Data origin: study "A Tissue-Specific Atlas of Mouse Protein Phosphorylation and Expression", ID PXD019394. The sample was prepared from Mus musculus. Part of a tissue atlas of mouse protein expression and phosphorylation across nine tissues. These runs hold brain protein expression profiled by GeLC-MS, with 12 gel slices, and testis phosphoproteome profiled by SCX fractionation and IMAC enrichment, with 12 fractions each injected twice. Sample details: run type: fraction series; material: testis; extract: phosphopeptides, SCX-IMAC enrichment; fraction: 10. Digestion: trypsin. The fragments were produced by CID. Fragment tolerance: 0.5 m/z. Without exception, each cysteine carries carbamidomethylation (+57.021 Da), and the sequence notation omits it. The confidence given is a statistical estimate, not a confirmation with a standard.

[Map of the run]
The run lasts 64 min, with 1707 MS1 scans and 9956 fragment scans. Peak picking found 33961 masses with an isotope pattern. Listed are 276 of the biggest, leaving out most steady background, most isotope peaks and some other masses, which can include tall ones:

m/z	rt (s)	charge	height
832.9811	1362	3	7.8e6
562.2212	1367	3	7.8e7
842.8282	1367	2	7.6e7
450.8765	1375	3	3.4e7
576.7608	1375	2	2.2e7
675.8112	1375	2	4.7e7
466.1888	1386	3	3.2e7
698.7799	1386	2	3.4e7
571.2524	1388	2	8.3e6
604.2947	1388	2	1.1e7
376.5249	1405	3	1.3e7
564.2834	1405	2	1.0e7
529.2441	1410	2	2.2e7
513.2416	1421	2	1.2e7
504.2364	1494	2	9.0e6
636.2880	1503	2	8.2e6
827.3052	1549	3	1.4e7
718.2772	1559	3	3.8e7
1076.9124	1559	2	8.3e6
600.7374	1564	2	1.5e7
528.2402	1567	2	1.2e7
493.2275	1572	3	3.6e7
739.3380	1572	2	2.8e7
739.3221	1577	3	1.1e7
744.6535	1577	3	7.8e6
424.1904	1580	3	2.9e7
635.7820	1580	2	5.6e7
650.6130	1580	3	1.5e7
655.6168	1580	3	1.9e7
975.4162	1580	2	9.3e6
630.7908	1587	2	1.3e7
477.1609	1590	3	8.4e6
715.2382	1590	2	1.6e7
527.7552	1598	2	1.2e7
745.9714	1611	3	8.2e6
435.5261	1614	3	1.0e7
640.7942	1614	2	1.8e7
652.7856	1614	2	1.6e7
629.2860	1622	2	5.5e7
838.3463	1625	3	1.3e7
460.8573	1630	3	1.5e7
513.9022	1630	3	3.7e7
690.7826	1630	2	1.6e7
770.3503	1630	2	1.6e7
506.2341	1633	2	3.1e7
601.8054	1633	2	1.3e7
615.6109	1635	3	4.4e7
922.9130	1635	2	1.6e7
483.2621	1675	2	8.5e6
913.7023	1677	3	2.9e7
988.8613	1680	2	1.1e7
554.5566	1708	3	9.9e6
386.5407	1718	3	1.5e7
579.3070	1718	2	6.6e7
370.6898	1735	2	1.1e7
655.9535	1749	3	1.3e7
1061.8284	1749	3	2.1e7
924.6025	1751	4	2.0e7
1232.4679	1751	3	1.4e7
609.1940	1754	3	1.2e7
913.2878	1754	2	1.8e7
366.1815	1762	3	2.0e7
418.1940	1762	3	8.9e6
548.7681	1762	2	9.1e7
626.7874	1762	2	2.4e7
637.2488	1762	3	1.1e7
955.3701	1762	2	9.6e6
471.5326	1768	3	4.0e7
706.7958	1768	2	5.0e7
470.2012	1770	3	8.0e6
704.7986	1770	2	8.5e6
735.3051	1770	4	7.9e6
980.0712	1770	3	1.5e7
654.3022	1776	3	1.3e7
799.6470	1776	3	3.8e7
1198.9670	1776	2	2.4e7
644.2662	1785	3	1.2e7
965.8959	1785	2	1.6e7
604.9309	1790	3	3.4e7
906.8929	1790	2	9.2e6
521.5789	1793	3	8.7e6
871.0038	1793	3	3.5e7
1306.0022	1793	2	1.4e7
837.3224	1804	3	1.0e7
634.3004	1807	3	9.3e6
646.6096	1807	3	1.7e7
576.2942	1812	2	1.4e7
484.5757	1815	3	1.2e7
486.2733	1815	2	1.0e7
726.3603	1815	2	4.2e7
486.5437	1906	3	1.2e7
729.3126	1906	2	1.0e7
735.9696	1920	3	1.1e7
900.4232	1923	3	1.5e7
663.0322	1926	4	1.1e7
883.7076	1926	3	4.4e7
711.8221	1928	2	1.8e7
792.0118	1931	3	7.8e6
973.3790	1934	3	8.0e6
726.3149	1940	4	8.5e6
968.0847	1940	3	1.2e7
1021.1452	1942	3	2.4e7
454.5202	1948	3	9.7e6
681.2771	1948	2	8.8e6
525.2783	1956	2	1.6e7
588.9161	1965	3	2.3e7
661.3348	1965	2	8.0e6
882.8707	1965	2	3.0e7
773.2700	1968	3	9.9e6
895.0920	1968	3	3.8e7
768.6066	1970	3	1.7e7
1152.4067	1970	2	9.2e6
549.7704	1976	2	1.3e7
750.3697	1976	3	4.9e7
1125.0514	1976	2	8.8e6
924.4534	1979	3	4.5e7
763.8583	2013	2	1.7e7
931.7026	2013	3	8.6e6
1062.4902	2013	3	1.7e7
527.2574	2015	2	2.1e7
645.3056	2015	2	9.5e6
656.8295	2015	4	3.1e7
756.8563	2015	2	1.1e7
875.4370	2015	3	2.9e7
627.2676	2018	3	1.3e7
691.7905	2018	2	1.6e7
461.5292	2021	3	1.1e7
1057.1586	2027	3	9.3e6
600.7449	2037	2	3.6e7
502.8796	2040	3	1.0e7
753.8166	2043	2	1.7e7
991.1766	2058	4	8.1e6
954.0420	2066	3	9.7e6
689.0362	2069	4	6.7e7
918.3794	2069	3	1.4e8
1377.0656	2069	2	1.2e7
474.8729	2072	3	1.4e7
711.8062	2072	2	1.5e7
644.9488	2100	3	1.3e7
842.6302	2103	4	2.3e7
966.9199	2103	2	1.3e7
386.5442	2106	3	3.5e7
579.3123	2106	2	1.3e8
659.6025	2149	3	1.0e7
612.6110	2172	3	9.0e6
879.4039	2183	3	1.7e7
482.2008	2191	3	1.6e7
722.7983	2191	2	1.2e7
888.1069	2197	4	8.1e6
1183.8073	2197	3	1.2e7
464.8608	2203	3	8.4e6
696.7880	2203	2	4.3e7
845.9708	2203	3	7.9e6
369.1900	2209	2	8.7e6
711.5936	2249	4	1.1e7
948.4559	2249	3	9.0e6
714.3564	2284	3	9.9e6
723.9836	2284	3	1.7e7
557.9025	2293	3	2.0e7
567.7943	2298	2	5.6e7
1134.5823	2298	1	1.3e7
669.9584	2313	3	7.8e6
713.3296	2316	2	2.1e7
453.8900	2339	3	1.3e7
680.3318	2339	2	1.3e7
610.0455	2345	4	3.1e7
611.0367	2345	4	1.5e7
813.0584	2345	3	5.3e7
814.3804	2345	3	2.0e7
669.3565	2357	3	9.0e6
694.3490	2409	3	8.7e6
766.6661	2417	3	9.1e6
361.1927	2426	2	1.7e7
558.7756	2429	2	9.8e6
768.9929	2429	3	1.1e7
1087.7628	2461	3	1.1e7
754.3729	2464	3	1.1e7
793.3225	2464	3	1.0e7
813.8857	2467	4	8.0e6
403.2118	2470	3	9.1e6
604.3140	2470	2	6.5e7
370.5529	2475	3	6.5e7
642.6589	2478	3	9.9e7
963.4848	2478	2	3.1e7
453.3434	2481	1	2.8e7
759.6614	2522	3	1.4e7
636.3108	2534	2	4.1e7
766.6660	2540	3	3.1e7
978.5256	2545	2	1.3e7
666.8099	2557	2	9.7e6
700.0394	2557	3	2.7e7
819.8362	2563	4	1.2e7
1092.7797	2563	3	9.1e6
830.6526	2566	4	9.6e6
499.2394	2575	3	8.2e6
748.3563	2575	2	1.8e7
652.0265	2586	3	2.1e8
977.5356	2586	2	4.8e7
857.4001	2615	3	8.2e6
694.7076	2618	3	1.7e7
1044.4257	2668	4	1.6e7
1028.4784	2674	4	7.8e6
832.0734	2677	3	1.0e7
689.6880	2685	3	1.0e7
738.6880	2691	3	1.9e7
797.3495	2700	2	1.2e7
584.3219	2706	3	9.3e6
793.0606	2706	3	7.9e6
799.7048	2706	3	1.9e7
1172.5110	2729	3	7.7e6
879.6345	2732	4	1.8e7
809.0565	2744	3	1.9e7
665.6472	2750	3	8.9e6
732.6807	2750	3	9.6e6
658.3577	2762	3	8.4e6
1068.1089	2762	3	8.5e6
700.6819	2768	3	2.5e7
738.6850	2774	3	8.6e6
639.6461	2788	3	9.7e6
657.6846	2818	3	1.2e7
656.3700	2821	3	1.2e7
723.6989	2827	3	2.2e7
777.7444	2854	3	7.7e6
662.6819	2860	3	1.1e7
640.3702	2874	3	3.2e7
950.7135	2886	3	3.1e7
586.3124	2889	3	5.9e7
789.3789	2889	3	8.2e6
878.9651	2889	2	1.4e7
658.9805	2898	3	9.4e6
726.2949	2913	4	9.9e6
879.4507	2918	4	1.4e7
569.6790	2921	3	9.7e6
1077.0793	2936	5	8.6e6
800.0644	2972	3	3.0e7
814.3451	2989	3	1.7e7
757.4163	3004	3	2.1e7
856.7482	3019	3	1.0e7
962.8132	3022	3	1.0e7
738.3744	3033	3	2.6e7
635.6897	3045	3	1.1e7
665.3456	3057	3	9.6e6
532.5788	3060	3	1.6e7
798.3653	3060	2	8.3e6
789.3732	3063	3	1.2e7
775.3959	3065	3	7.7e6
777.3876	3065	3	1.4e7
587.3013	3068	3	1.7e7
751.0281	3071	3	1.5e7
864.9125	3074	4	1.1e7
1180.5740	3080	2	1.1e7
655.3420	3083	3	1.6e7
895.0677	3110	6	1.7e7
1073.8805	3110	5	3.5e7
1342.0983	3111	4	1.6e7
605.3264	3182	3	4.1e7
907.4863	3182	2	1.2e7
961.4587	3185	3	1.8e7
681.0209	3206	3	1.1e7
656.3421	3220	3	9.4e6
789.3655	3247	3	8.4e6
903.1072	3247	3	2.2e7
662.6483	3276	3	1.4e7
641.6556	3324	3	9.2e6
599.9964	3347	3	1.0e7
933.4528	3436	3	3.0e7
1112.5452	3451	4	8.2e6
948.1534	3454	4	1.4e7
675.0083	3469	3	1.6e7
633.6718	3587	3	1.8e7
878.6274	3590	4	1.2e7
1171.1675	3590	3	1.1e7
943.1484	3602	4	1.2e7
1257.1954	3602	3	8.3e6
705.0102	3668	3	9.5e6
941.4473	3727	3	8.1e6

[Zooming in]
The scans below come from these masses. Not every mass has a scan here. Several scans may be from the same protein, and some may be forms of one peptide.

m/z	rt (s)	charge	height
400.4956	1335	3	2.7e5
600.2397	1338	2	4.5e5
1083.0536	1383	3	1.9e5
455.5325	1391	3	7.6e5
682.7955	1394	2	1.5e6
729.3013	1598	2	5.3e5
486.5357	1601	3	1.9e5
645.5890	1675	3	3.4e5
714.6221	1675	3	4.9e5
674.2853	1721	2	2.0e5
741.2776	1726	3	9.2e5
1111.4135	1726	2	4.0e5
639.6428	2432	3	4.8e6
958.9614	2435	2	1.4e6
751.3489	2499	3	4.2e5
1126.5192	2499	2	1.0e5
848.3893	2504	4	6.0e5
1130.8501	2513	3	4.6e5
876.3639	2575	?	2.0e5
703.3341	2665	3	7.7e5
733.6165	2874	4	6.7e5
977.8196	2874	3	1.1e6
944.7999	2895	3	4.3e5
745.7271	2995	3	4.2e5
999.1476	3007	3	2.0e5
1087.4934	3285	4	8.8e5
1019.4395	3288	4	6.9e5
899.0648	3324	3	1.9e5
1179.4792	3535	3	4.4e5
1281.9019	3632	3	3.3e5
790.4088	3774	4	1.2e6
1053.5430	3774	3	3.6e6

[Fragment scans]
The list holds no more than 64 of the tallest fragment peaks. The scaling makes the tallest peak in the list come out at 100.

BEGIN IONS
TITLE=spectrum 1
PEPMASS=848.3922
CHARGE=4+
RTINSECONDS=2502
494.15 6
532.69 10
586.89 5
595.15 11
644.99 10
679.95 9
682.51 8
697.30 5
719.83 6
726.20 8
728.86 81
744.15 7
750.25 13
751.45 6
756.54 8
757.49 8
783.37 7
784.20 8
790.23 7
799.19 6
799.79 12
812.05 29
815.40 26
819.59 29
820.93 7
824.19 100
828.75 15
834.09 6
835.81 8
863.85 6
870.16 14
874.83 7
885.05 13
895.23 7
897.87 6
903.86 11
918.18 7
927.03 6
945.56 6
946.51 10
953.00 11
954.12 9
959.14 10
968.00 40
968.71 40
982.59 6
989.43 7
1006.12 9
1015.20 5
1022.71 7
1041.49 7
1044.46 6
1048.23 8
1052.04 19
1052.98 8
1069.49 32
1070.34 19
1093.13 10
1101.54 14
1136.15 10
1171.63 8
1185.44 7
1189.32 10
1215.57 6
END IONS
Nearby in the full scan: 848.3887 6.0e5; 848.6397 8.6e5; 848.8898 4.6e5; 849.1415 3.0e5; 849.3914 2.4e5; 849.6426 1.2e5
Likeliest peptide: LHDDEAMETEKPLLPSQPAVS[Phospho]PQAST[Phospho]PVSR
Confidence in the match: 0.40
Not ruled out: LHDDEAMETEKPLLPSQPAVS[Phospho]PQASTPVS[Phospho]R (confidence 0.25); LHDDEAMETEKPLLPSQPAVS[Phospho]PQAS[Phospho]TPVSR (confidence 0.20)
Same sequence; the site is what is uncertain.
Peaks accounted for under the best match: {"y6": 726.20, "y10": 1189.32, "y11(2+)": 644.99, "y13(2+)": 728.86, "y16(2+)": 885.05, "b16(2+)": 903.86, "b17(2+)": 968.00, "b19(2+)": 1052.04, "b17-18(2+)": 959.14, "b21-98(2+)": 1136.15, "b20(2+) or y20-18(2+)": 1101.54, "precursor-98(4+)": 824.19}

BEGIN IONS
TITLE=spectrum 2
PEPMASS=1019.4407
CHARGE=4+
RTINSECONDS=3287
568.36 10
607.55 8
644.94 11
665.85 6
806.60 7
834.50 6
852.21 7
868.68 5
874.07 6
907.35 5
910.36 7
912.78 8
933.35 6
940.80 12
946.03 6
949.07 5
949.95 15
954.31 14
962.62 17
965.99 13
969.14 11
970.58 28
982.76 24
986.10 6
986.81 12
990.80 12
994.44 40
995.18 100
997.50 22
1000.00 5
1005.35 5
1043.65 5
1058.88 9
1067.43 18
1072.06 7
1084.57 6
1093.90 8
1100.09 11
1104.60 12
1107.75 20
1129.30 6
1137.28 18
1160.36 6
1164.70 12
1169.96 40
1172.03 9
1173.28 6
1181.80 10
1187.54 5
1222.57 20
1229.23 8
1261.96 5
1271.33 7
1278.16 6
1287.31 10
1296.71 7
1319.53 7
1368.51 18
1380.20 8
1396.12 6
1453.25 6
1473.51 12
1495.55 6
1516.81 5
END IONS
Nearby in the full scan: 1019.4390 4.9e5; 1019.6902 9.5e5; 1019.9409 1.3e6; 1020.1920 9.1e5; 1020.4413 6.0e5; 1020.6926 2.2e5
Likeliest peptide: YKIYPLALS[Phospho]PIYEDDSSQEDVLS[Phospho]SEVS[Phospho]PGHHGSSK
Confidence in the match: 0.45
Not ruled out: YKIYPLALS[Phospho]PIYEDDSSQEDVLSS[Phospho]EVS[Phospho]PGHHGSSK (confidence 0.10); YKIYPLALS[Phospho]PIYEDDS[Phospho]SQEDVLSSEVS[Phospho]PGHHGSSK (confidence 0.10); YKIYPLALS[Phospho]PIYEDDSS[Phospho]QEDVLSSEVS[Phospho]PGHHGSSK (confidence 0.10)
Same sequence; the site is what is uncertain.
Peaks accounted for under the best match: {"y12(2+)": 644.94, "y15(2+)": 834.50, "y20(2+)": 1107.75, "y22(2+)": 1222.57, "y23(2+)": 1287.31, "y24(2+)": 1368.51, "y26(2+)": 1473.51, "y26(3+)": 982.76, "y29(3+)": 1100.09, "y31(3+)": 1169.96, "b4": 568.36, "b8": 962.62, "b14(2+)": 874.07, "y24-98(2+)": 1319.53, "b25-98(2+)": 1453.25, "precursor-98(4+)": 995.18}

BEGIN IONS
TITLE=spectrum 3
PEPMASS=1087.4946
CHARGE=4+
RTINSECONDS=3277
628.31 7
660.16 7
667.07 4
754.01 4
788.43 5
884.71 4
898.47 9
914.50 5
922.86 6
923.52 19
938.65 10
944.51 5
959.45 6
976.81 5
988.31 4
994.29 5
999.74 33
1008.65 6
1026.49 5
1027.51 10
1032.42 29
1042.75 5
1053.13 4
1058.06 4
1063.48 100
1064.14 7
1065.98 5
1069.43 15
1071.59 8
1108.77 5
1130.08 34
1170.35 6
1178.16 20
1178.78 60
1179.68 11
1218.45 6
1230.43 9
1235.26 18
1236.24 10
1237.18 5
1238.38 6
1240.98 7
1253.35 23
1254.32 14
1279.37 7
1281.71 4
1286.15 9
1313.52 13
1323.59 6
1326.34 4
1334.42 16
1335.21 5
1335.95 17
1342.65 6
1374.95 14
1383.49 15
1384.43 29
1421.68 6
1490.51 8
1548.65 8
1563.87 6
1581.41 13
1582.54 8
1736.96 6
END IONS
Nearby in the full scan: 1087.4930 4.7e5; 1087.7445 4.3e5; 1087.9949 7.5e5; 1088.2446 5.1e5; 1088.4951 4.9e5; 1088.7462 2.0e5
Likeliest peptide: [Gln->pyro-Glu]-QSKDGEGPDNLEPACPLSLPLQGNHTAADMYLS[Phospho]PLRS[Phospho]PK
Confidence in the match: 0.80
Not ruled out: n/a
Peaks accounted for: {"y7": 944.51, "y19(2+)": 1130.08, "y20(2+)": 1178.78, "y21(2+)": 1235.26, "y27(3+)": 1032.42, "b6": 628.31, "b12": 1253.35, "b14": 1421.68, "b15": 1581.41, "y8-98": 959.45, "y23-98(2+)": 1286.15, "b33-98(2+)": 1736.96, "b29(3+) or y27-98(3+)": 999.74, "precursor-98(4+)": 1063.48, "b12 iso1": 1254.32, "b15 iso1": 1582.54}

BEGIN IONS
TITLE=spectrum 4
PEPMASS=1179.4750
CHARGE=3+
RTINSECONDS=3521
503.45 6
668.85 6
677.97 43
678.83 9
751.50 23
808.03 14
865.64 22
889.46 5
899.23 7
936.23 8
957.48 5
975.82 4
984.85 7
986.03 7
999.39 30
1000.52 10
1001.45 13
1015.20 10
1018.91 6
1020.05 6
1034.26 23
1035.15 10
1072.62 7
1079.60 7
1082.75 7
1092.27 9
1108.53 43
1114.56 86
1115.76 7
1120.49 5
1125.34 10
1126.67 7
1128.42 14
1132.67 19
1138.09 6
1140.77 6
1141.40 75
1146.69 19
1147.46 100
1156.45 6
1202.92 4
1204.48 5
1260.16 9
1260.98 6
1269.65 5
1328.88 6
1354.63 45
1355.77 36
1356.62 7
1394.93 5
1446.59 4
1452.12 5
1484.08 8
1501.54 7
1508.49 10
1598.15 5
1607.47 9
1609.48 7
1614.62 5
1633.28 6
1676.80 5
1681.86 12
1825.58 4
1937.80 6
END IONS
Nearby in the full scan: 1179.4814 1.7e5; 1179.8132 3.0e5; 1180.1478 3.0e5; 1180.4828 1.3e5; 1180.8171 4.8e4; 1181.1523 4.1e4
Likeliest peptide: GKGNVETS[Phospho]S[Phospho]EDEDDLADLFPEEPGFEHAWR
Confidence in the match: 0.40
Not ruled out: GKGNVET[Phospho]SS[Phospho]EDEDDLADLFPEEPGFEHAWR (confidence 0.25); GKGNVET[Phospho]S[Phospho]SEDEDDLADLFPEEPGFEHAWR (confidence 0.20)
Same sequence; the site is what is uncertain.
Peaks accounted for under the best match: {"y8": 999.39, "y9": 1128.42, "y11": 1354.63, "y11(2+)": 677.97, "y12": 1501.54, "y12(2+)": 751.50, "y13": 1614.62, "y13(2+)": 808.03, "y14(2+)": 865.64, "y16(2+)": 957.48, "y17(2+)": 1015.20, "y18(2+)": 1072.62, "y24(3+)": 984.85, "b13": 1508.49, "b19(2+)": 1092.27, "b29(2+)": 1681.86, "b18-98": 1937.80, "b21-98(2+)": 1156.45, "precursor-98(3+)": 1146.69, "y8 iso1": 1000.52, "y11 iso1": 1355.77}

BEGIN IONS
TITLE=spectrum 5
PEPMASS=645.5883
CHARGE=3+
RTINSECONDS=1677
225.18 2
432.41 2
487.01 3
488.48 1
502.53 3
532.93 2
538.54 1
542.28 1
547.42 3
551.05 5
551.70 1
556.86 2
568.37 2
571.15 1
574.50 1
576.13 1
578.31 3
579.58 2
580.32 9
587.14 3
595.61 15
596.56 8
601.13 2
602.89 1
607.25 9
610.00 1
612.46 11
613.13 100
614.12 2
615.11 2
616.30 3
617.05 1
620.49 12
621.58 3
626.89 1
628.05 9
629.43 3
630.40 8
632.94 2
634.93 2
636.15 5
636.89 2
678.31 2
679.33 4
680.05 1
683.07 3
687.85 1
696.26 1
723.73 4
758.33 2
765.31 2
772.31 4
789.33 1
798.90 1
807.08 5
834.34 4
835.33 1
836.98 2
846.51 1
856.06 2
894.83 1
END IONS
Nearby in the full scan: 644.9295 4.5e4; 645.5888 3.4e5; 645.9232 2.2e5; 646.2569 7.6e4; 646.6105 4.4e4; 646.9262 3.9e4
Likeliest peptide: SHS[Phospho]ADS[Phospho]RAEGVSDTVEK
Confidence in the match: 0.80
Not ruled out: S[Phospho]HSADS[Phospho]RAEGVSDTVEK (confidence 0.15)
Same sequence; the site is what is uncertain.
Peaks accounted for under the best match: {"y8": 834.34, "y11(2+)": 595.61, "y12(2+)": 679.33, "y15(2+)": 856.06, "b2": 225.18, "b5": 578.31, "b11(2+)": 629.43, "y12-98(2+)": 630.40, "y15-98(2+)": 807.08, "b9-98(2+)": 502.53, "b11-18(2+)": 620.49, "precursor-98(3+)": 613.13, "y8 iso1": 835.33}

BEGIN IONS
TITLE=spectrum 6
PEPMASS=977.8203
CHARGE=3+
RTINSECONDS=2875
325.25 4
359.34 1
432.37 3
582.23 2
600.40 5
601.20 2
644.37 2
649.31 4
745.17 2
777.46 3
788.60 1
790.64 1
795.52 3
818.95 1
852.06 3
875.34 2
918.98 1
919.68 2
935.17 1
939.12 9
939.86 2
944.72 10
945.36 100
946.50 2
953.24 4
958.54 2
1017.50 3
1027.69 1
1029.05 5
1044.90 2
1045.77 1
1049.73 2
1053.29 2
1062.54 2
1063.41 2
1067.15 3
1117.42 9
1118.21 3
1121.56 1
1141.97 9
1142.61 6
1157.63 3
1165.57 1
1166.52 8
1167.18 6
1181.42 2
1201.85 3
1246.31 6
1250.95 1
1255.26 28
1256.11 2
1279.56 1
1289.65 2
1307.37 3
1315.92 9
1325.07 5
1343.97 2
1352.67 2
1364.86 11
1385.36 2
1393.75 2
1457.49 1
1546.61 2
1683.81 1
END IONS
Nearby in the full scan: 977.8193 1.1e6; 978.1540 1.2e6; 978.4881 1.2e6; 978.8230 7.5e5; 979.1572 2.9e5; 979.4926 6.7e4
Likeliest peptide: RVS[Phospho]PEPELQLRPYQMEVAQPALDGK
Confidence in the match: 0.99
Not ruled out: n/a
Peaks accounted for: {"y4": 432.37, "y6": 600.40, "y15(2+)": 852.06, "y18(2+)": 1029.05, "y20(2+)": 1141.97, "y22(2+)": 1255.26, "b5": 649.31, "b15(2+)": 953.24, "b16(2+)": 1017.50, "b17(2+)": 1067.15, "b22(2+)": 1307.37, "b23(2+)": 1364.86, "y22-18(2+)": 1246.31, "y23-98(2+)": 1289.65, "b7-98": 777.46, "b19-98(2+)": 1117.42, "b19-18(2+)": 1157.63, "b21-98(2+)": 1201.85, "b23-98(2+)": 1315.92, "precursor-98(3+)": 945.36, "y6 iso1": 601.20}

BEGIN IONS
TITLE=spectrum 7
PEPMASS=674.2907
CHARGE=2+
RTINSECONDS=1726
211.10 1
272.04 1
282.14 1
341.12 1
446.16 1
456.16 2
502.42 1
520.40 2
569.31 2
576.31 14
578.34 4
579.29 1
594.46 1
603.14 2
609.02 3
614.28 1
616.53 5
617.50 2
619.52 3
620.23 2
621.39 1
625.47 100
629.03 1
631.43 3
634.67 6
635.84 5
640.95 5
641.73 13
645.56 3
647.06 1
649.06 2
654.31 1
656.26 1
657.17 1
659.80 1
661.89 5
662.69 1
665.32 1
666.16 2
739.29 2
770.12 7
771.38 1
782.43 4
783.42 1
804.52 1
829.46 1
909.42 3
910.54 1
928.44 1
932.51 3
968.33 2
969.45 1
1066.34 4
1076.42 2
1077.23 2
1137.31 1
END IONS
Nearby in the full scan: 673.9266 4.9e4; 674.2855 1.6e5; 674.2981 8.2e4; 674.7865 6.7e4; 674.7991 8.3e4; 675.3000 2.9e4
Likeliest peptide: RDS[Phospho]GLGYEASGR
Confidence in the match: 0.90
Not ruled out: n/a
Peaks accounted for: {"y9": 909.42, "b5": 609.02, "b3-98": 341.12, "b6-17": 649.06, "precursor-98(2+)": 625.47, "y9 iso1": 910.54}

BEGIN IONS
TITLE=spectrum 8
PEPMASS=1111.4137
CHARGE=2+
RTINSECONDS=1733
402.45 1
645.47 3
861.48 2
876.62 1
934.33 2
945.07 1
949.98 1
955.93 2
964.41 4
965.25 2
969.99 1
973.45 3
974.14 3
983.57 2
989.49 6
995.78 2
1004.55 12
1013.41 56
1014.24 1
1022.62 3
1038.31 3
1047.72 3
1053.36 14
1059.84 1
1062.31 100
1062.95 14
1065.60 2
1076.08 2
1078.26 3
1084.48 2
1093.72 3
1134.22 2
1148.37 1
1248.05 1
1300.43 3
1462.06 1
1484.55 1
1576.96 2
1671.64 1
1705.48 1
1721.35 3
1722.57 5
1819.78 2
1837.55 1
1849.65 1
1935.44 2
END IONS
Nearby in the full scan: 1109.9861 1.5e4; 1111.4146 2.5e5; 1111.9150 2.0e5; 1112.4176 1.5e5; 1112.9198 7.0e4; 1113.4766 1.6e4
Likeliest peptide: SAKDS[Phospho]AS[Phospho]S[Phospho]EEETDLEKQK
Confidence in the match: 0.85
Not ruled out: n/a
Peaks accounted for: {"y5": 645.47, "y7": 861.48, "b8": 974.14, "b15": 1819.78, "b17(2+)": 1038.31, "y8-17": 973.45, "y12-98": 1484.55, "y14-98": 1722.57, "y15-98": 1837.55, "b10-98": 1134.22, "b15-98": 1721.35, "b16-98": 1849.65, "b17-98(2+)": 989.49, "precursor-98(2+)": 1062.31}

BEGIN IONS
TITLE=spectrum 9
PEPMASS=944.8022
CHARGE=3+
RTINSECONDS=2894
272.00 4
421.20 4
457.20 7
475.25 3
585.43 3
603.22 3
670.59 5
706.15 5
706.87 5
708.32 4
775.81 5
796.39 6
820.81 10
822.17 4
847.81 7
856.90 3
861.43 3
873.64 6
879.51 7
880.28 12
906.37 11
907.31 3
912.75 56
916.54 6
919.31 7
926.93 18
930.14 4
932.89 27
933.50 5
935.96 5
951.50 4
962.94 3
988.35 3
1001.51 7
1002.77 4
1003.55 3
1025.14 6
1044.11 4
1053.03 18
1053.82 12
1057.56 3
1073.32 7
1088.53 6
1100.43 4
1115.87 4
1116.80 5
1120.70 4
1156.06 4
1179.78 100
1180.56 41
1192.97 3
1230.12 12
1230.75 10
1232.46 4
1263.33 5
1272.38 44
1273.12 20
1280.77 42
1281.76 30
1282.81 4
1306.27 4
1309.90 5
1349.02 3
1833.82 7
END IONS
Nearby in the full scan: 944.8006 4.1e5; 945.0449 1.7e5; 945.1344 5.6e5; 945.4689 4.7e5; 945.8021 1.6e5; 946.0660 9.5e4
Likeliest peptide: TNGTTPGVTIMQTDALGPAFENTKDPR
Confidence in the match: 0.90
Not ruled out: n/a
Peaks accounted for: {"y2": 272.00, "y13(2+)": 708.32, "y16(2+)": 880.28, "y18(2+)": 1002.77, "y19(2+)": 1053.03, "y22(2+)": 1179.78, "y23(2+)": 1230.12, "y24(2+)": 1280.77, "b5": 475.25, "b5-18": 457.20, "y23(3+) or b17-18(2+)": 820.81}

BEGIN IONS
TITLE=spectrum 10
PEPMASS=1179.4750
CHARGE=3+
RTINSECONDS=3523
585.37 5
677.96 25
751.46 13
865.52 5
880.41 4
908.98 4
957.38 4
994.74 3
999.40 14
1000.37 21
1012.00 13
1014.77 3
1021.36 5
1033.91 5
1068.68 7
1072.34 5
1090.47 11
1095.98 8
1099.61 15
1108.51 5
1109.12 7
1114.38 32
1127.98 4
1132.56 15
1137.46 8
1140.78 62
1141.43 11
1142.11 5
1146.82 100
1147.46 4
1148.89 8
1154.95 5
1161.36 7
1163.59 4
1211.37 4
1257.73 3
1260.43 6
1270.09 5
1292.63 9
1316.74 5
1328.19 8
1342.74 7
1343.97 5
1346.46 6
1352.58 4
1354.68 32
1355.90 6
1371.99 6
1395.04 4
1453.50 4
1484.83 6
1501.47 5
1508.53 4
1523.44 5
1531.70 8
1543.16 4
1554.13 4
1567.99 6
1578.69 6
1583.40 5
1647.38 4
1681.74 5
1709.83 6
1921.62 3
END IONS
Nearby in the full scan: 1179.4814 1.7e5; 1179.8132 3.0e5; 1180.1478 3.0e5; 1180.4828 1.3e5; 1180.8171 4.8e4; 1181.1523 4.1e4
Likeliest peptide: GKGNVETS[Phospho]S[Phospho]EDEDDLADLFPEEPGFEHAWR
Confidence in the match: 0.55
Not ruled out: GKGNVET[Phospho]SS[Phospho]EDEDDLADLFPEEPGFEHAWR (confidence 0.25); GKGNVET[Phospho]S[Phospho]SEDEDDLADLFPEEPGFEHAWR (confidence 0.20)
Same sequence; the site is what is uncertain.
Peaks accounted for under the best match: {"y8": 999.40, "y10": 1257.73, "y11": 1354.68, "y11(2+)": 677.96, "y12(2+)": 751.46, "y14(2+)": 865.52, "y16(2+)": 957.38, "y19(2+)": 1137.46, "y22(2+)": 1342.74, "b6": 585.37, "b13": 1508.53, "b20(2+)": 1140.78, "b24(2+)": 1346.46, "b29(2+)": 1681.74, "precursor-98(3+)": 1146.82}

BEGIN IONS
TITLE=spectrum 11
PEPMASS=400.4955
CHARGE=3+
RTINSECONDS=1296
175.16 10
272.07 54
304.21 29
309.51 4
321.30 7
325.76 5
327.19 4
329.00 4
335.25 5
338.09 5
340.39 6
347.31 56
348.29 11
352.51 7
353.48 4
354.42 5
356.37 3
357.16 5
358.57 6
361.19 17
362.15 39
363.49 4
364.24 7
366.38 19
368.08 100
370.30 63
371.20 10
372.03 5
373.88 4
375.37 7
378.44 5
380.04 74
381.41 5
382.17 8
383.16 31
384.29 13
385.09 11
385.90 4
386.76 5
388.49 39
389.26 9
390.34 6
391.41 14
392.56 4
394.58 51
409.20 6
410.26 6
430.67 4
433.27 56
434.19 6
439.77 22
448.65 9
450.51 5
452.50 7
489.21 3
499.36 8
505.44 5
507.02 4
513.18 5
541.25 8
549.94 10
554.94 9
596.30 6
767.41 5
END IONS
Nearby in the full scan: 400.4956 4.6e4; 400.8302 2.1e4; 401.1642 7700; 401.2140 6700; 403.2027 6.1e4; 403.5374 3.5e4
Likeliest peptide: TTHS[Phospho]PYEER
Confidence in the match: 0.95
Not ruled out: n/a
Peaks accounted for: {"y1": 175.16, "y2": 304.21, "y3": 433.27, "y4": 596.30, "y5(2+)": 347.31, "y6(2+)": 430.67, "y7(2+)": 499.36, "y8(2+)": 549.94, "b6": 767.41, "b7(2+)": 448.65, "b4-98": 409.20, "b6-98(2+)": 335.25, "b7-18(2+)": 439.77, "precursor-98(3+)": 368.08, "precursor-18(3+)": 394.58, "y3 iso1": 434.19}

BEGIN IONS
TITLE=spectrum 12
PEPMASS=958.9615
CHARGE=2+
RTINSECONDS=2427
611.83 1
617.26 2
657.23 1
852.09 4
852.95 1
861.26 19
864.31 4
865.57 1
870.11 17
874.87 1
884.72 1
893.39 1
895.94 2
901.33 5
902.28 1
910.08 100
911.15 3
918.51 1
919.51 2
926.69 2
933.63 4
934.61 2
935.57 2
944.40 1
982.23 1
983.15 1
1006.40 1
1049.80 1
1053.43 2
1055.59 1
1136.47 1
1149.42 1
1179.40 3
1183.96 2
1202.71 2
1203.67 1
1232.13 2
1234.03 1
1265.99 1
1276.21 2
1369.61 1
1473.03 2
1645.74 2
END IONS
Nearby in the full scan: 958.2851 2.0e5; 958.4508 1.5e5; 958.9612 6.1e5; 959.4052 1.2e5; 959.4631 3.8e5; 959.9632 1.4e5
Likeliest peptide: [Gln->pyro-Glu]-QRS[Phospho]LS[Phospho]PVAAPPLREPR
Confidence in the match: 0.90
Not ruled out: n/a
Peaks accounted for: {"y7": 864.31, "y11": 1202.71, "b9": 1053.43, "b14": 1645.74, "b5-98": 617.26, "precursor-98(2+)": 910.08, "y11 iso1": 1203.67}

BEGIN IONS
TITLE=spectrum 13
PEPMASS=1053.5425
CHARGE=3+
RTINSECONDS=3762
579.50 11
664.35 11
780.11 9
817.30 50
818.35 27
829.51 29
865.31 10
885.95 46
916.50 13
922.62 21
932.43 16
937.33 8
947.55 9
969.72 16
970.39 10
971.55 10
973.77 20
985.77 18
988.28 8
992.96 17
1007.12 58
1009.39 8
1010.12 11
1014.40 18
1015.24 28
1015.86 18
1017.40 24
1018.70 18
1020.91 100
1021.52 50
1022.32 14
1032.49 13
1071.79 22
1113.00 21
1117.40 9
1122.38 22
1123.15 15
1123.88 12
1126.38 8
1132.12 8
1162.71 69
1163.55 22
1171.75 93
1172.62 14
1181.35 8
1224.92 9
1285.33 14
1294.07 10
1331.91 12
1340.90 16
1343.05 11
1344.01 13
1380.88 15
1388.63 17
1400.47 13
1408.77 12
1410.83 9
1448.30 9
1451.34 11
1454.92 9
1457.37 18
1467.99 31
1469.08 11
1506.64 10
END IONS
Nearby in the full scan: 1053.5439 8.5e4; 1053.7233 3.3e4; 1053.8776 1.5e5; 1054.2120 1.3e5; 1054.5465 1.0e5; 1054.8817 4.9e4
Likeliest peptide: IERPVS[Phospho]PLRDAEDVLGNAETVPFVLDVK
Confidence in the match: 0.99
Not ruled out: n/a
Peaks accounted for: {"y7": 817.30, "y8": 916.50, "y9": 1017.40, "y13": 1388.63, "y25(2+)": 1380.88, "b14(2+)": 829.51, "b15(2+)": 885.95, "b18(2+)": 1007.12, "b21(2+)": 1171.75, "b24(2+)": 1343.05, "b26(2+)": 1457.37, "b27(2+)": 1506.64, "b6-98": 664.35, "b16-98(2+)": 865.31, "b20-18(2+)": 1113.00, "b21-18(2+)": 1162.71, "b26-18(2+)": 1448.30, "b17-98(2+) or y17(2+)": 922.62, "y19(2+) or y27(3+)": 1015.86, "b21-98(2+) or b20(2+)": 1122.38, "b24-98(2+) or b23(2+)": 1294.07, "precursor-98(3+)": 1020.91, "y7 iso1": 818.35}

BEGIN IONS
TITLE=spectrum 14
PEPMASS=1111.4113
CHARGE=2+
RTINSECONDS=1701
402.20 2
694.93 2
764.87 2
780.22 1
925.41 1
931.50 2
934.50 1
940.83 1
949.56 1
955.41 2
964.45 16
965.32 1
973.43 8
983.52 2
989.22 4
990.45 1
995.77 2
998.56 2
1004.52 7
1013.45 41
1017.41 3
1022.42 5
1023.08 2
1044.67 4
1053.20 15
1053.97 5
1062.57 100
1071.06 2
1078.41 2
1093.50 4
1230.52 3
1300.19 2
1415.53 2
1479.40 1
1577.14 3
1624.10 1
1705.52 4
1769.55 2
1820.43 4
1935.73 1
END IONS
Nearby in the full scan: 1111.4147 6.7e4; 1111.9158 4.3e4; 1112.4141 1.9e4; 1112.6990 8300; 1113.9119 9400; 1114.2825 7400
Likeliest peptide: SAKDS[Phospho]AS[Phospho]S[Phospho]EEETDLEKQK
Confidence in the match: 0.65
Not ruled out: SAKDS[Phospho]AS[Phospho]SEEET[Phospho]DLEKQK (confidence 0.10)
Same sequence; the site is what is uncertain.
Peaks accounted for under the best match: {"y14": 1820.43, "b4": 402.20, "y8-17": 973.43, "y10-18": 1230.52, "y16-98(2+)": 983.52, "b13-98": 1479.40, "b17-98(2+)": 989.22, "precursor-98(2+)": 1062.57}

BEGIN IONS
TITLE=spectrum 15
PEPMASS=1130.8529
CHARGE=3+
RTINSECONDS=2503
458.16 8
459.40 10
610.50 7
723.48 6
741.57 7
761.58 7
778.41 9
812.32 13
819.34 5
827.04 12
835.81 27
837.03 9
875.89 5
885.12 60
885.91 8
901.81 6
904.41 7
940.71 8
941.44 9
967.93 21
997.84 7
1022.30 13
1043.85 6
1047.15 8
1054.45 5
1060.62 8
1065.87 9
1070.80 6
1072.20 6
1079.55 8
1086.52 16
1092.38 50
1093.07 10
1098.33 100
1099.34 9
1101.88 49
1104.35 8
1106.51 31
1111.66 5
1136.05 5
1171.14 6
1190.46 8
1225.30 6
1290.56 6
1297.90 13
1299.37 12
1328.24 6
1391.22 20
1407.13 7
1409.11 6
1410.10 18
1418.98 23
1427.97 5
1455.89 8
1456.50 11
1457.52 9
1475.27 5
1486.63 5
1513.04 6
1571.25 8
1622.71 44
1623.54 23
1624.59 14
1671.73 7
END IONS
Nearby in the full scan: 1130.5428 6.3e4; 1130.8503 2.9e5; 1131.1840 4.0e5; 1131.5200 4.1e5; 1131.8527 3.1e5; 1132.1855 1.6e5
Likeliest peptide: LHDDEAMETEKPLLPSQPAVS[Phospho]PQAST[Phospho]PVSR
Confidence in the match: 0.55
Not ruled out: LHDDEAMETEKPLLPSQPAVS[Phospho]PQAS[Phospho]TPVSR (confidence 0.30); LHDDEAMETEKPLLPSQPAVS[Phospho]PQASTPVS[Phospho]R (confidence 0.10)
Same sequence; the site is what is uncertain.
Peaks accounted for under the best match: {"y4": 458.16, "y9": 1022.30, "y13": 1456.50, "y15": 1671.73, "y16(2+)": 885.12, "y25(2+)": 1391.22, "y26(2+)": 1455.89, "y27(2+)": 1513.04, "b7": 812.32, "b11": 1299.37, "b14": 1622.71, "b17(2+)": 967.93, "b20(2+)": 1101.88, "b23(2+)": 1297.90, "y11-98": 1190.46, "y14-98": 1486.63, "y16-98(2+)": 835.81, "y16-18(2+)": 875.89, "y29-98(3+)": 1060.62, "b20-18(2+)": 1092.38, "b21-98(2+)": 1136.05, "y17(2+) or b8": 941.44, "precursor-98(3+)": 1098.33, "y13 iso1": 1457.52, "b14 iso1": 1623.54}

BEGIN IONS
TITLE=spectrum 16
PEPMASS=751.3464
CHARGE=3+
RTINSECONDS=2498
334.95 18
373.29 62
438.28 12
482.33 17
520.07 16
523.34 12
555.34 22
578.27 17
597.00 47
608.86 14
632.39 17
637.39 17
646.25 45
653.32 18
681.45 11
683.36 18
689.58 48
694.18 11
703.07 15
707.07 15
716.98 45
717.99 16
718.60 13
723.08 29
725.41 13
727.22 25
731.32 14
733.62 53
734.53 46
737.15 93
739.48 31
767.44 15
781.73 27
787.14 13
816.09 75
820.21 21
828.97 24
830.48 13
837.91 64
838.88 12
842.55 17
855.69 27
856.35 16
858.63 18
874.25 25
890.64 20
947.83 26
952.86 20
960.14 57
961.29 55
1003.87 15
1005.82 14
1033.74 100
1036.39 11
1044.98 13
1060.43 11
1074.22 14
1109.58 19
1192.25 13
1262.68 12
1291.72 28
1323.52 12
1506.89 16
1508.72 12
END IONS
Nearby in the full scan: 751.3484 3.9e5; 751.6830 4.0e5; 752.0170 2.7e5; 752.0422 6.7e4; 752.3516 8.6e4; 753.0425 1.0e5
Likeliest peptide: DAFDEIEDTRVSEPQANTSK
Confidence in the match: 0.99
Not ruled out: n/a
Peaks accounted for: {"y3": 334.95, "y5": 520.07, "y7(2+)": 373.29, "y8": 874.25, "y10": 1060.43, "y11(2+)": 608.86, "y13(2+)": 716.98, "y14(2+)": 781.73, "y15(2+)": 837.91, "y17(2+)": 960.14, "y18(2+)": 1033.74, "b5": 578.27, "b7": 820.21, "b9": 1036.39, "b10": 1192.25, "b10(2+)": 597.00, "b11(2+)": 646.25, "y7-18": 727.22, "y8-18": 856.35, "y15-18(2+)": 828.97, "b11-18(2+)": 637.39, "b12(2+) or y18(3+)": 689.58}

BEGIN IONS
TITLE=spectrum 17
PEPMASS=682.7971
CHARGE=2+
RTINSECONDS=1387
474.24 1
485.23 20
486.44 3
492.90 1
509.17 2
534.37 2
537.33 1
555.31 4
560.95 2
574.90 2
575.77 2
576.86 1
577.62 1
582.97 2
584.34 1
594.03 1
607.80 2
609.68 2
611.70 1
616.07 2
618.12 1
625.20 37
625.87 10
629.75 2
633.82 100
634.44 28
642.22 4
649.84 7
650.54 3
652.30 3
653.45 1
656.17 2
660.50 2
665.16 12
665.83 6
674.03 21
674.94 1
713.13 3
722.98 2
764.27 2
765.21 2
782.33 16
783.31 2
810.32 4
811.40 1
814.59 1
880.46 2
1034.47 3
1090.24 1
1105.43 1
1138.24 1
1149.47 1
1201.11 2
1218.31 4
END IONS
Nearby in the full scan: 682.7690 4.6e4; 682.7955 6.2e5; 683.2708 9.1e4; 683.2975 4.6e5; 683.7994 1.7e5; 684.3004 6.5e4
Likeliest peptide: NTDSHSAS[Phospho]PQLK
Confidence in the match: 0.99
Not ruled out: n/a
Peaks accounted for: {"y4": 485.23, "y5": 652.30, "y7": 810.32, "y9": 1034.47, "y11(2+)": 625.87, "b5": 555.31, "b6": 642.22, "b7": 713.13, "b11": 1218.31, "b8-98": 782.33, "b6-17 or y6-98": 625.20, "precursor-98(2+)": 633.82, "precursor-18(2+)": 674.03, "y5 iso1": 653.45, "b8-98 iso1": 783.31, "y7 iso1": 811.40}

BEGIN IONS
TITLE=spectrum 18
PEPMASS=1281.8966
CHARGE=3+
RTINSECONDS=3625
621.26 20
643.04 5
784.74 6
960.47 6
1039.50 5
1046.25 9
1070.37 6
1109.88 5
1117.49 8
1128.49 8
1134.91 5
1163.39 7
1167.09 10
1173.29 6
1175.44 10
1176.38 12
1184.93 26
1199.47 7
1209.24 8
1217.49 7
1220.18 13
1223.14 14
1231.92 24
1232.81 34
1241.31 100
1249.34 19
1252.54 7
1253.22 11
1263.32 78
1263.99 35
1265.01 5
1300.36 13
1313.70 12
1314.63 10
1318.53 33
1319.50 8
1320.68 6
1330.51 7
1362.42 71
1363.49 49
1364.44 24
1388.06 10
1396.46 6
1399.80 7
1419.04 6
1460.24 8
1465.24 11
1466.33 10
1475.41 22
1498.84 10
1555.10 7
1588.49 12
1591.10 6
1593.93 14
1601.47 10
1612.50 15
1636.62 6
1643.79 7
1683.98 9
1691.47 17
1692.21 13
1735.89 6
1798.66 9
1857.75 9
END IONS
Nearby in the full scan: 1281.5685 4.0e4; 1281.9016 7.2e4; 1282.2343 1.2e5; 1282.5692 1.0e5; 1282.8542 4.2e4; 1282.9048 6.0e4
Likeliest peptide: RPDTSETEEATTPCPFCQ[Deamidated]FLLPECELLCPGCK
Confidence in the match: 0.60
Not ruled out: RPDTSETEEATTPCPFCQFLLPECELLCPGCK as its M+1 isotope (confidence 0.20)
Deamidation and a 13C precursor both add about 1 Da.
Peaks accounted for under the best match: {"y5": 621.26, "y11": 1362.42, "y12": 1475.41, "y13": 1588.49, "y14": 1735.89, "y18(2+)": 1134.91, "y20(2+)": 1263.32, "y21(2+)": 1313.70, "b11": 1217.49, "b12": 1318.53, "b19(2+)": 1128.49, "b20(2+)": 1184.93, "b21(2+)": 1241.31, "b25(2+)": 1498.84, "b27(2+)": 1612.50, "b28(2+)": 1692.21, "b11-18": 1199.47, "b12-18": 1300.36, "b18-17(2+) or b18-18(2+)": 1046.25, "b20-17(2+) or b20-18(2+)": 1176.38, "b21-18(2+) or b21-17(2+)": 1232.81, "b12 iso1": 1319.50, "y11 iso1": 1363.49}

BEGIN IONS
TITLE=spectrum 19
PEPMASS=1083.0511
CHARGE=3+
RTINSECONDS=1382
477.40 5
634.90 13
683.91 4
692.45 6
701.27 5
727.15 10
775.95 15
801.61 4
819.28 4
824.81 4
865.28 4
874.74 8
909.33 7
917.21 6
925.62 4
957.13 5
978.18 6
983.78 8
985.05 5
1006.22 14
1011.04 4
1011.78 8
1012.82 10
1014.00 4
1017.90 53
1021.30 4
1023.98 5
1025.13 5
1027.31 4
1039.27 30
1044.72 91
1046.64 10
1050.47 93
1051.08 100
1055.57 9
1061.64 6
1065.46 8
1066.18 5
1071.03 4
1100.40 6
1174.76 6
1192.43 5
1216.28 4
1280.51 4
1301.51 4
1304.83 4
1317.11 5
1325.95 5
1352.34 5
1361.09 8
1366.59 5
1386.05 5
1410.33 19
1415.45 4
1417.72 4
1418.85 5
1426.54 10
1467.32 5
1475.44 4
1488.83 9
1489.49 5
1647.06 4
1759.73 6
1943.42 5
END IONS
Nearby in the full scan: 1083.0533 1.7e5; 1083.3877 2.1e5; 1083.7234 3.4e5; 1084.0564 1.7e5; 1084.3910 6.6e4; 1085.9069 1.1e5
Likeliest peptide: VTNDSSSSSSSSSSDS[Phospho]DS[Phospho]DGEEHDSDRAPR
Confidence in the match: 0.50
Not ruled out: VTNDSSSSSSSSSS[Phospho]DSDS[Phospho]DGEEHDSDRAPR (confidence 0.10); VTNDSSSSSSSSS[Phospho]SDSDS[Phospho]DGEEHDSDRAPR (confidence 0.10); VTNDS[Phospho]SSSSSSSSSDSDS[Phospho]DGEEHDSDRAPR (confidence 0.05)
Same sequence; the site is what is uncertain.
Peaks accounted for under the best match: {"y6": 701.27, "y11(2+)": 634.90, "y12(2+)": 692.45, "y13(2+)": 775.95, "y17(2+)": 1017.90, "y18(2+)": 1061.64, "y27(2+)": 1467.32, "b9": 865.28, "b11": 1039.27, "b15": 1415.45, "b23(2+)": 1216.28, "b28(2+)": 1488.83, "y9-17": 1065.46, "y13-98(2+)": 727.15, "y16-98(2+)": 925.62, "y18-98(2+)": 1012.82, "y25-98(2+)": 1317.11, "y28-98(3+)": 983.78, "b26-98(2+)": 1325.95, "precursor-98(3+)": 1050.47}

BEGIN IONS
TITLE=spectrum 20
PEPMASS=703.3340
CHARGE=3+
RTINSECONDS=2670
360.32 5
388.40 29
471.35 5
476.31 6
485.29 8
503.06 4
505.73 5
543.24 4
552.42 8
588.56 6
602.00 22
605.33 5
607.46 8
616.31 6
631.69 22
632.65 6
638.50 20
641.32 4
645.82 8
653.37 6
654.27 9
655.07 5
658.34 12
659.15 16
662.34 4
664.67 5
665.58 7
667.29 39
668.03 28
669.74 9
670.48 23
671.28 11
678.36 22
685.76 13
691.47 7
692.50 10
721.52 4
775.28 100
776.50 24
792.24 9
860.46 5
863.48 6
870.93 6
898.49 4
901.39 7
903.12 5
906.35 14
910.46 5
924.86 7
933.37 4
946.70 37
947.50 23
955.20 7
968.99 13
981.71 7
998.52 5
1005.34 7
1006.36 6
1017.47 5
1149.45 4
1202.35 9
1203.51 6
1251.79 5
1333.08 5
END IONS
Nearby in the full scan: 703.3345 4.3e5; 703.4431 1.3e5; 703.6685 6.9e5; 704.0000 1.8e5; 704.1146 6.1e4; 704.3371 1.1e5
Likeliest peptide: TDSEGDIGKAEVMPAMSELK
Confidence in the match: 0.99
Not ruled out: n/a
Peaks accounted for: {"y4": 476.31, "y5": 607.46, "y6": 678.36, "y8": 906.35, "y9": 1005.34, "y18(2+)": 946.70, "y19(3+)": 669.74, "b6": 605.33, "b11(2+)": 552.42, "b12": 1202.35, "b12(2+)": 602.00, "b17(2+)": 860.46, "b18(2+)": 924.86, "y7(2+) or b8(2+)": 388.40, "b13-18(2+) or y12-18(2+)": 658.34, "y12(2+) or b13(2+)": 667.29, "y7 or b8": 775.28, "b12 iso1": 1203.51}

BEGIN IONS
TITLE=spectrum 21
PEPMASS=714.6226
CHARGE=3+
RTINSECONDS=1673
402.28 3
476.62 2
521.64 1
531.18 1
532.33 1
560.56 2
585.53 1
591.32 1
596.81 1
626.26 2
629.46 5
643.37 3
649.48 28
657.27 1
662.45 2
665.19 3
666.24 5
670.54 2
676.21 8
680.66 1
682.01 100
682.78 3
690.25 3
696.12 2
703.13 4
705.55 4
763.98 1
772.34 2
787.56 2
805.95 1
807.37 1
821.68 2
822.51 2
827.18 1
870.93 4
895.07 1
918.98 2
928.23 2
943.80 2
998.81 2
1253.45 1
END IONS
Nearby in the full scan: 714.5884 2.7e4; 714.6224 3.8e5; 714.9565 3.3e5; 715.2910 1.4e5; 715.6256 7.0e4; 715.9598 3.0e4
Likeliest peptide: SAKDS[Phospho]ASS[Phospho]EEETDLEKQK
Confidence in the match: 0.30
Not ruled out: SAKDS[Phospho]AS[Phospho]SEEETDLEKQK (confidence 0.25); SAKDSAS[Phospho]S[Phospho]EEETDLEKQK (confidence 0.15); SAKDS[Phospho]ASSEEET[Phospho]DLEKQK (confidence 0.10)
Same sequence; the site is what is uncertain.
Peaks accounted for under the best match: {"y13(2+)": 787.56, "b4": 402.28, "b17(3+)": 666.24, "y12-98(2+)": 703.13, "y16-98(2+)": 943.80, "precursor-98(3+)": 682.01}

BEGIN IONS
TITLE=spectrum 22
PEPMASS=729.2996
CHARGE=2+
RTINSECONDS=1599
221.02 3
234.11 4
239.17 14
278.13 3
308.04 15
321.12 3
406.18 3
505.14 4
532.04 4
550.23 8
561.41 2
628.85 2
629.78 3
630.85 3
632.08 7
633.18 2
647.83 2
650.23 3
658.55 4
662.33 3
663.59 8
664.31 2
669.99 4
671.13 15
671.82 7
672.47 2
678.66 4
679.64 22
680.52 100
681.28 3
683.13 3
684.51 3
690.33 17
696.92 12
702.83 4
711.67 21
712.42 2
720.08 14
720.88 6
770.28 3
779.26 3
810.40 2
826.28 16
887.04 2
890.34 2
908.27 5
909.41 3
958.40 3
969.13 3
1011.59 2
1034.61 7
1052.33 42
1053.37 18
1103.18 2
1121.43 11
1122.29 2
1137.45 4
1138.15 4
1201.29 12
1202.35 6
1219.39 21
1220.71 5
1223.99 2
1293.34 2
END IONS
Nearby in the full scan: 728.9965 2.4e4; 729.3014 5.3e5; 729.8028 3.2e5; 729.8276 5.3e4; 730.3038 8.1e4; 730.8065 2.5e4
Likeliest peptide: THS[Phospho]PEFETQSSK
Confidence in the match: 0.99
Not ruled out: n/a
Peaks accounted for: {"y2": 234.11, "y3": 321.12, "y5": 550.23, "y7": 826.28, "y9": 1052.33, "y10": 1219.39, "b2": 239.17, "b3": 406.18, "b5": 632.08, "b6": 779.26, "b7": 908.27, "b9": 1137.45, "y6-17": 662.33, "y10-98": 1121.43, "y10-18": 1201.29, "y11-98(2+)": 629.78, "b2-18": 221.02, "b3-98": 308.04, "b7-98": 810.40, "b7-18": 890.34, "b11-18": 1293.34, "precursor-98(2+)": 680.52, "precursor-18(2+)": 720.08, "b5 iso1": 633.18, "b7 iso1": 909.41, "y9 iso1": 1053.37, "y10-98 iso1": 1122.29}

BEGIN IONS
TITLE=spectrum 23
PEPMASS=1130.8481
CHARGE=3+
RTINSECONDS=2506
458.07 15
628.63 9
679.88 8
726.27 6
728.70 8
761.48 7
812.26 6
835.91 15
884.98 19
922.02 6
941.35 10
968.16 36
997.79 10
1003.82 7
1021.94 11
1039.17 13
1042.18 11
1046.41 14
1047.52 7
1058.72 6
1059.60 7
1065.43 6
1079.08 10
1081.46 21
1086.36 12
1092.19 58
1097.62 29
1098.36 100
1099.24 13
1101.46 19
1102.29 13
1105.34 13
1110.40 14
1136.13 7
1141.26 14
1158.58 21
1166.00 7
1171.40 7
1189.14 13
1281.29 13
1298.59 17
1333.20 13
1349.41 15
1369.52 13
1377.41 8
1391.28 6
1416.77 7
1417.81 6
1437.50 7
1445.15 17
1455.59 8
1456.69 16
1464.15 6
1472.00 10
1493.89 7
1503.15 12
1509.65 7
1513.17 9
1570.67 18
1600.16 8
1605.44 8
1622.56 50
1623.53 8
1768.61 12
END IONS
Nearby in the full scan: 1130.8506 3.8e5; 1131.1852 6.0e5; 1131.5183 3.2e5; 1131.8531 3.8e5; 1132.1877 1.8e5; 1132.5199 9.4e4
Likeliest peptide: LHDDEAMETEKPLLPSQPAVS[Phospho]PQAST[Phospho]PVSR
Confidence in the match: 0.55
Not ruled out: LHDDEAMETEKPLLPSQPAVS[Phospho]PQAS[Phospho]TPVSR (confidence 0.30); LHDDEAMETEKPLLPSQPAVS[Phospho]PQASTPVS[Phospho]R (confidence 0.15)
Same sequence; the site is what is uncertain.
Peaks accounted for under the best match: {"y4": 458.07, "y6": 726.27, "y10": 1189.14, "y13": 1456.69, "y16": 1768.61, "y16(2+)": 884.98, "y18(2+)": 997.79, "y19(2+)": 1046.41, "y20(2+)": 1110.40, "y25(2+)": 1391.28, "y26(2+)": 1455.59, "y27(2+)": 1513.17, "y28(2+)": 1570.67, "b7": 812.26, "b9": 1042.18, "b13": 1509.65, "b14": 1622.56, "b17(2+)": 968.16, "b24(2+)": 1333.20, "y21-18(2+)": 1166.00, "y27-98(2+)": 1464.15, "b14-17": 1605.44, "b20-18(2+)": 1092.19, "b21-98(2+)": 1136.13, "y13(2+) or b20-18(3+)": 728.70, "y16-98(2+) or y15(2+)": 835.91, "y17(2+) or b8": 941.35, "b20(2+) or y20-18(2+)": 1101.46, "b11-18 or y23-18(2+)": 1281.29, "precursor-98(3+)": 1098.36, "b14 iso1": 1623.53}

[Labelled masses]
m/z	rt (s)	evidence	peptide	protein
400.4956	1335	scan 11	TTHS[Phospho]PYEER	Rbm15b
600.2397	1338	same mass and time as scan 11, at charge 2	TTHS[Phospho]PYEER	Rbm15b
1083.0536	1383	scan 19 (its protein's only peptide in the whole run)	VTNDSSSSSSSSSSDS[Phospho]DS[Phospho]DGEEHDSDRAPR (only a guess)	Ndufv3, if the peptide is right (rests on one peptide)
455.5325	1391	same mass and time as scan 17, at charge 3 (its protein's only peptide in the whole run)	NTDSHSAS[Phospho]PQLK	Topbp1 (rests on one peptide)
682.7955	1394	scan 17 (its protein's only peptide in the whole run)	NTDSHSAS[Phospho]PQLK	Topbp1 (rests on one peptide)
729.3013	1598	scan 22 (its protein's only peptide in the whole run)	THS[Phospho]PEFETQSSK	Znf768 (rests on one peptide)
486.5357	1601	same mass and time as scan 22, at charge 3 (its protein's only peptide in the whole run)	THS[Phospho]PEFETQSSK	Znf768 (rests on one peptide)
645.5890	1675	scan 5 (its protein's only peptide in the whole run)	SHS[Phospho]ADS[Phospho]RAEGVSDTVEK (site uncertain)	Mdm1 (rests on one peptide)
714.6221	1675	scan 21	SAKDS[Phospho]ASS[Phospho]EEETDLEKQK (only a guess)	Esf1, if the peptide is right
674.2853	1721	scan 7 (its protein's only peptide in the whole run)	RDS[Phospho]GLGYEASGR	Limd1 (rests on one peptide)
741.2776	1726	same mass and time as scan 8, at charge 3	SAKDS[Phospho]AS[Phospho]S[Phospho]EEETDLEKQK	Esf1
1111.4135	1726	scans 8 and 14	SAKDS[Phospho]AS[Phospho]S[Phospho]EEETDLEKQK	Esf1
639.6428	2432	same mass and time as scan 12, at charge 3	[Gln->pyro-Glu]-QRS[Phospho]LS[Phospho]PVAAPPLREPR	Rbm15b
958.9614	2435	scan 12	[Gln->pyro-Glu]-QRS[Phospho]LS[Phospho]PVAAPPLREPR	Rbm15b
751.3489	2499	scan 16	DAFDEIEDTRVSEPQANTSK	Crybg3
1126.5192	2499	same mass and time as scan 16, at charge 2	DAFDEIEDTRVSEPQANTSK	Crybg3
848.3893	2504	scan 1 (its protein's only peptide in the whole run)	LHDDEAMETEKPLLPSQPAVS[Phospho]PQAST[Phospho]PVSR (site uncertain)	Tp53bp1 (rests on one peptide)
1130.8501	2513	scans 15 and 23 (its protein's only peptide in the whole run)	LHDDEAMETEKPLLPSQPAVS[Phospho]PQAST[Phospho]PVSR (site uncertain)	Tp53bp1 (rests on one peptide)
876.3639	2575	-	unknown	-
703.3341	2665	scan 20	TDSEGDIGKAEVMPAMSELK	Crybg3
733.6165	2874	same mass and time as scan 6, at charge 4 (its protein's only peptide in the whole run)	RVS[Phospho]PEPELQLRPYQMEVAQPALDGK	Ifih1 (rests on one peptide)
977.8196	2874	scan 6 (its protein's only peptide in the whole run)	RVS[Phospho]PEPELQLRPYQMEVAQPALDGK	Ifih1 (rests on one peptide)
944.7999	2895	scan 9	TNGTTPGVTIMQTDALGPAFENTKDPR	Crybg3
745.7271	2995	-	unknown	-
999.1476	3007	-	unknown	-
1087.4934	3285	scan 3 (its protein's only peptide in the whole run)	[Gln->pyro-Glu]-QSKDGEGPDNLEPACPLSLPLQGNHTAADMYLS[Phospho]PLRS[Phospho]PK (uncertain)	Rb1, if the peptide is right (rests on one peptide)
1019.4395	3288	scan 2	YKIYPLALS[Phospho]PIYEDDSSQEDVLS[Phospho]SEVS[Phospho]PGHHGSSK (only a guess)	Crybg3, if the peptide is right
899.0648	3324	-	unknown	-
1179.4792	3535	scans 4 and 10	GKGNVETS[Phospho]S[Phospho]EDEDDLADLFPEEPGFEHAWR (site uncertain)	Esf1
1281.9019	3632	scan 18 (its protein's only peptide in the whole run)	RPDTSETEEATTPCPFCQ[Deamidated]FLLPECELLCPGCK (uncertain)	Wdr19, if the peptide is right (rests on one peptide)
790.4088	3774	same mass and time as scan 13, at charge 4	IERPVS[Phospho]PLRDAEDVLGNAETVPFVLDVK	Crybg3
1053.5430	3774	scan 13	IERPVS[Phospho]PLRDAEDVLGNAETVPFVLDVK	Crybg3

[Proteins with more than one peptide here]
- Scans 4, 8 and 10: 2 peptides of ESF1 homolog (Esf1, Q3V1V3). These scans cover residues 299-328 and 682-699 of its 845 residues. Scans 14 and 21 may belong here too.
- Scans 9, 13, 16 and 20: 4 peptides of Beta-gamma crystallin domain containing 3 (Crybg3, A0A338P6N4). These scans cover residues 1303-1322, 1605-1624, 1762-1789 and 1854-1880 of its 2952 residues. Scan 2 may belong here too.
- Scans 11 and 12: 2 peptides of Putative RNA-binding protein 15B (Rbm15b, Q6PHZ5). These scans cover residues 259-274 and 603-611 of its 887 residues.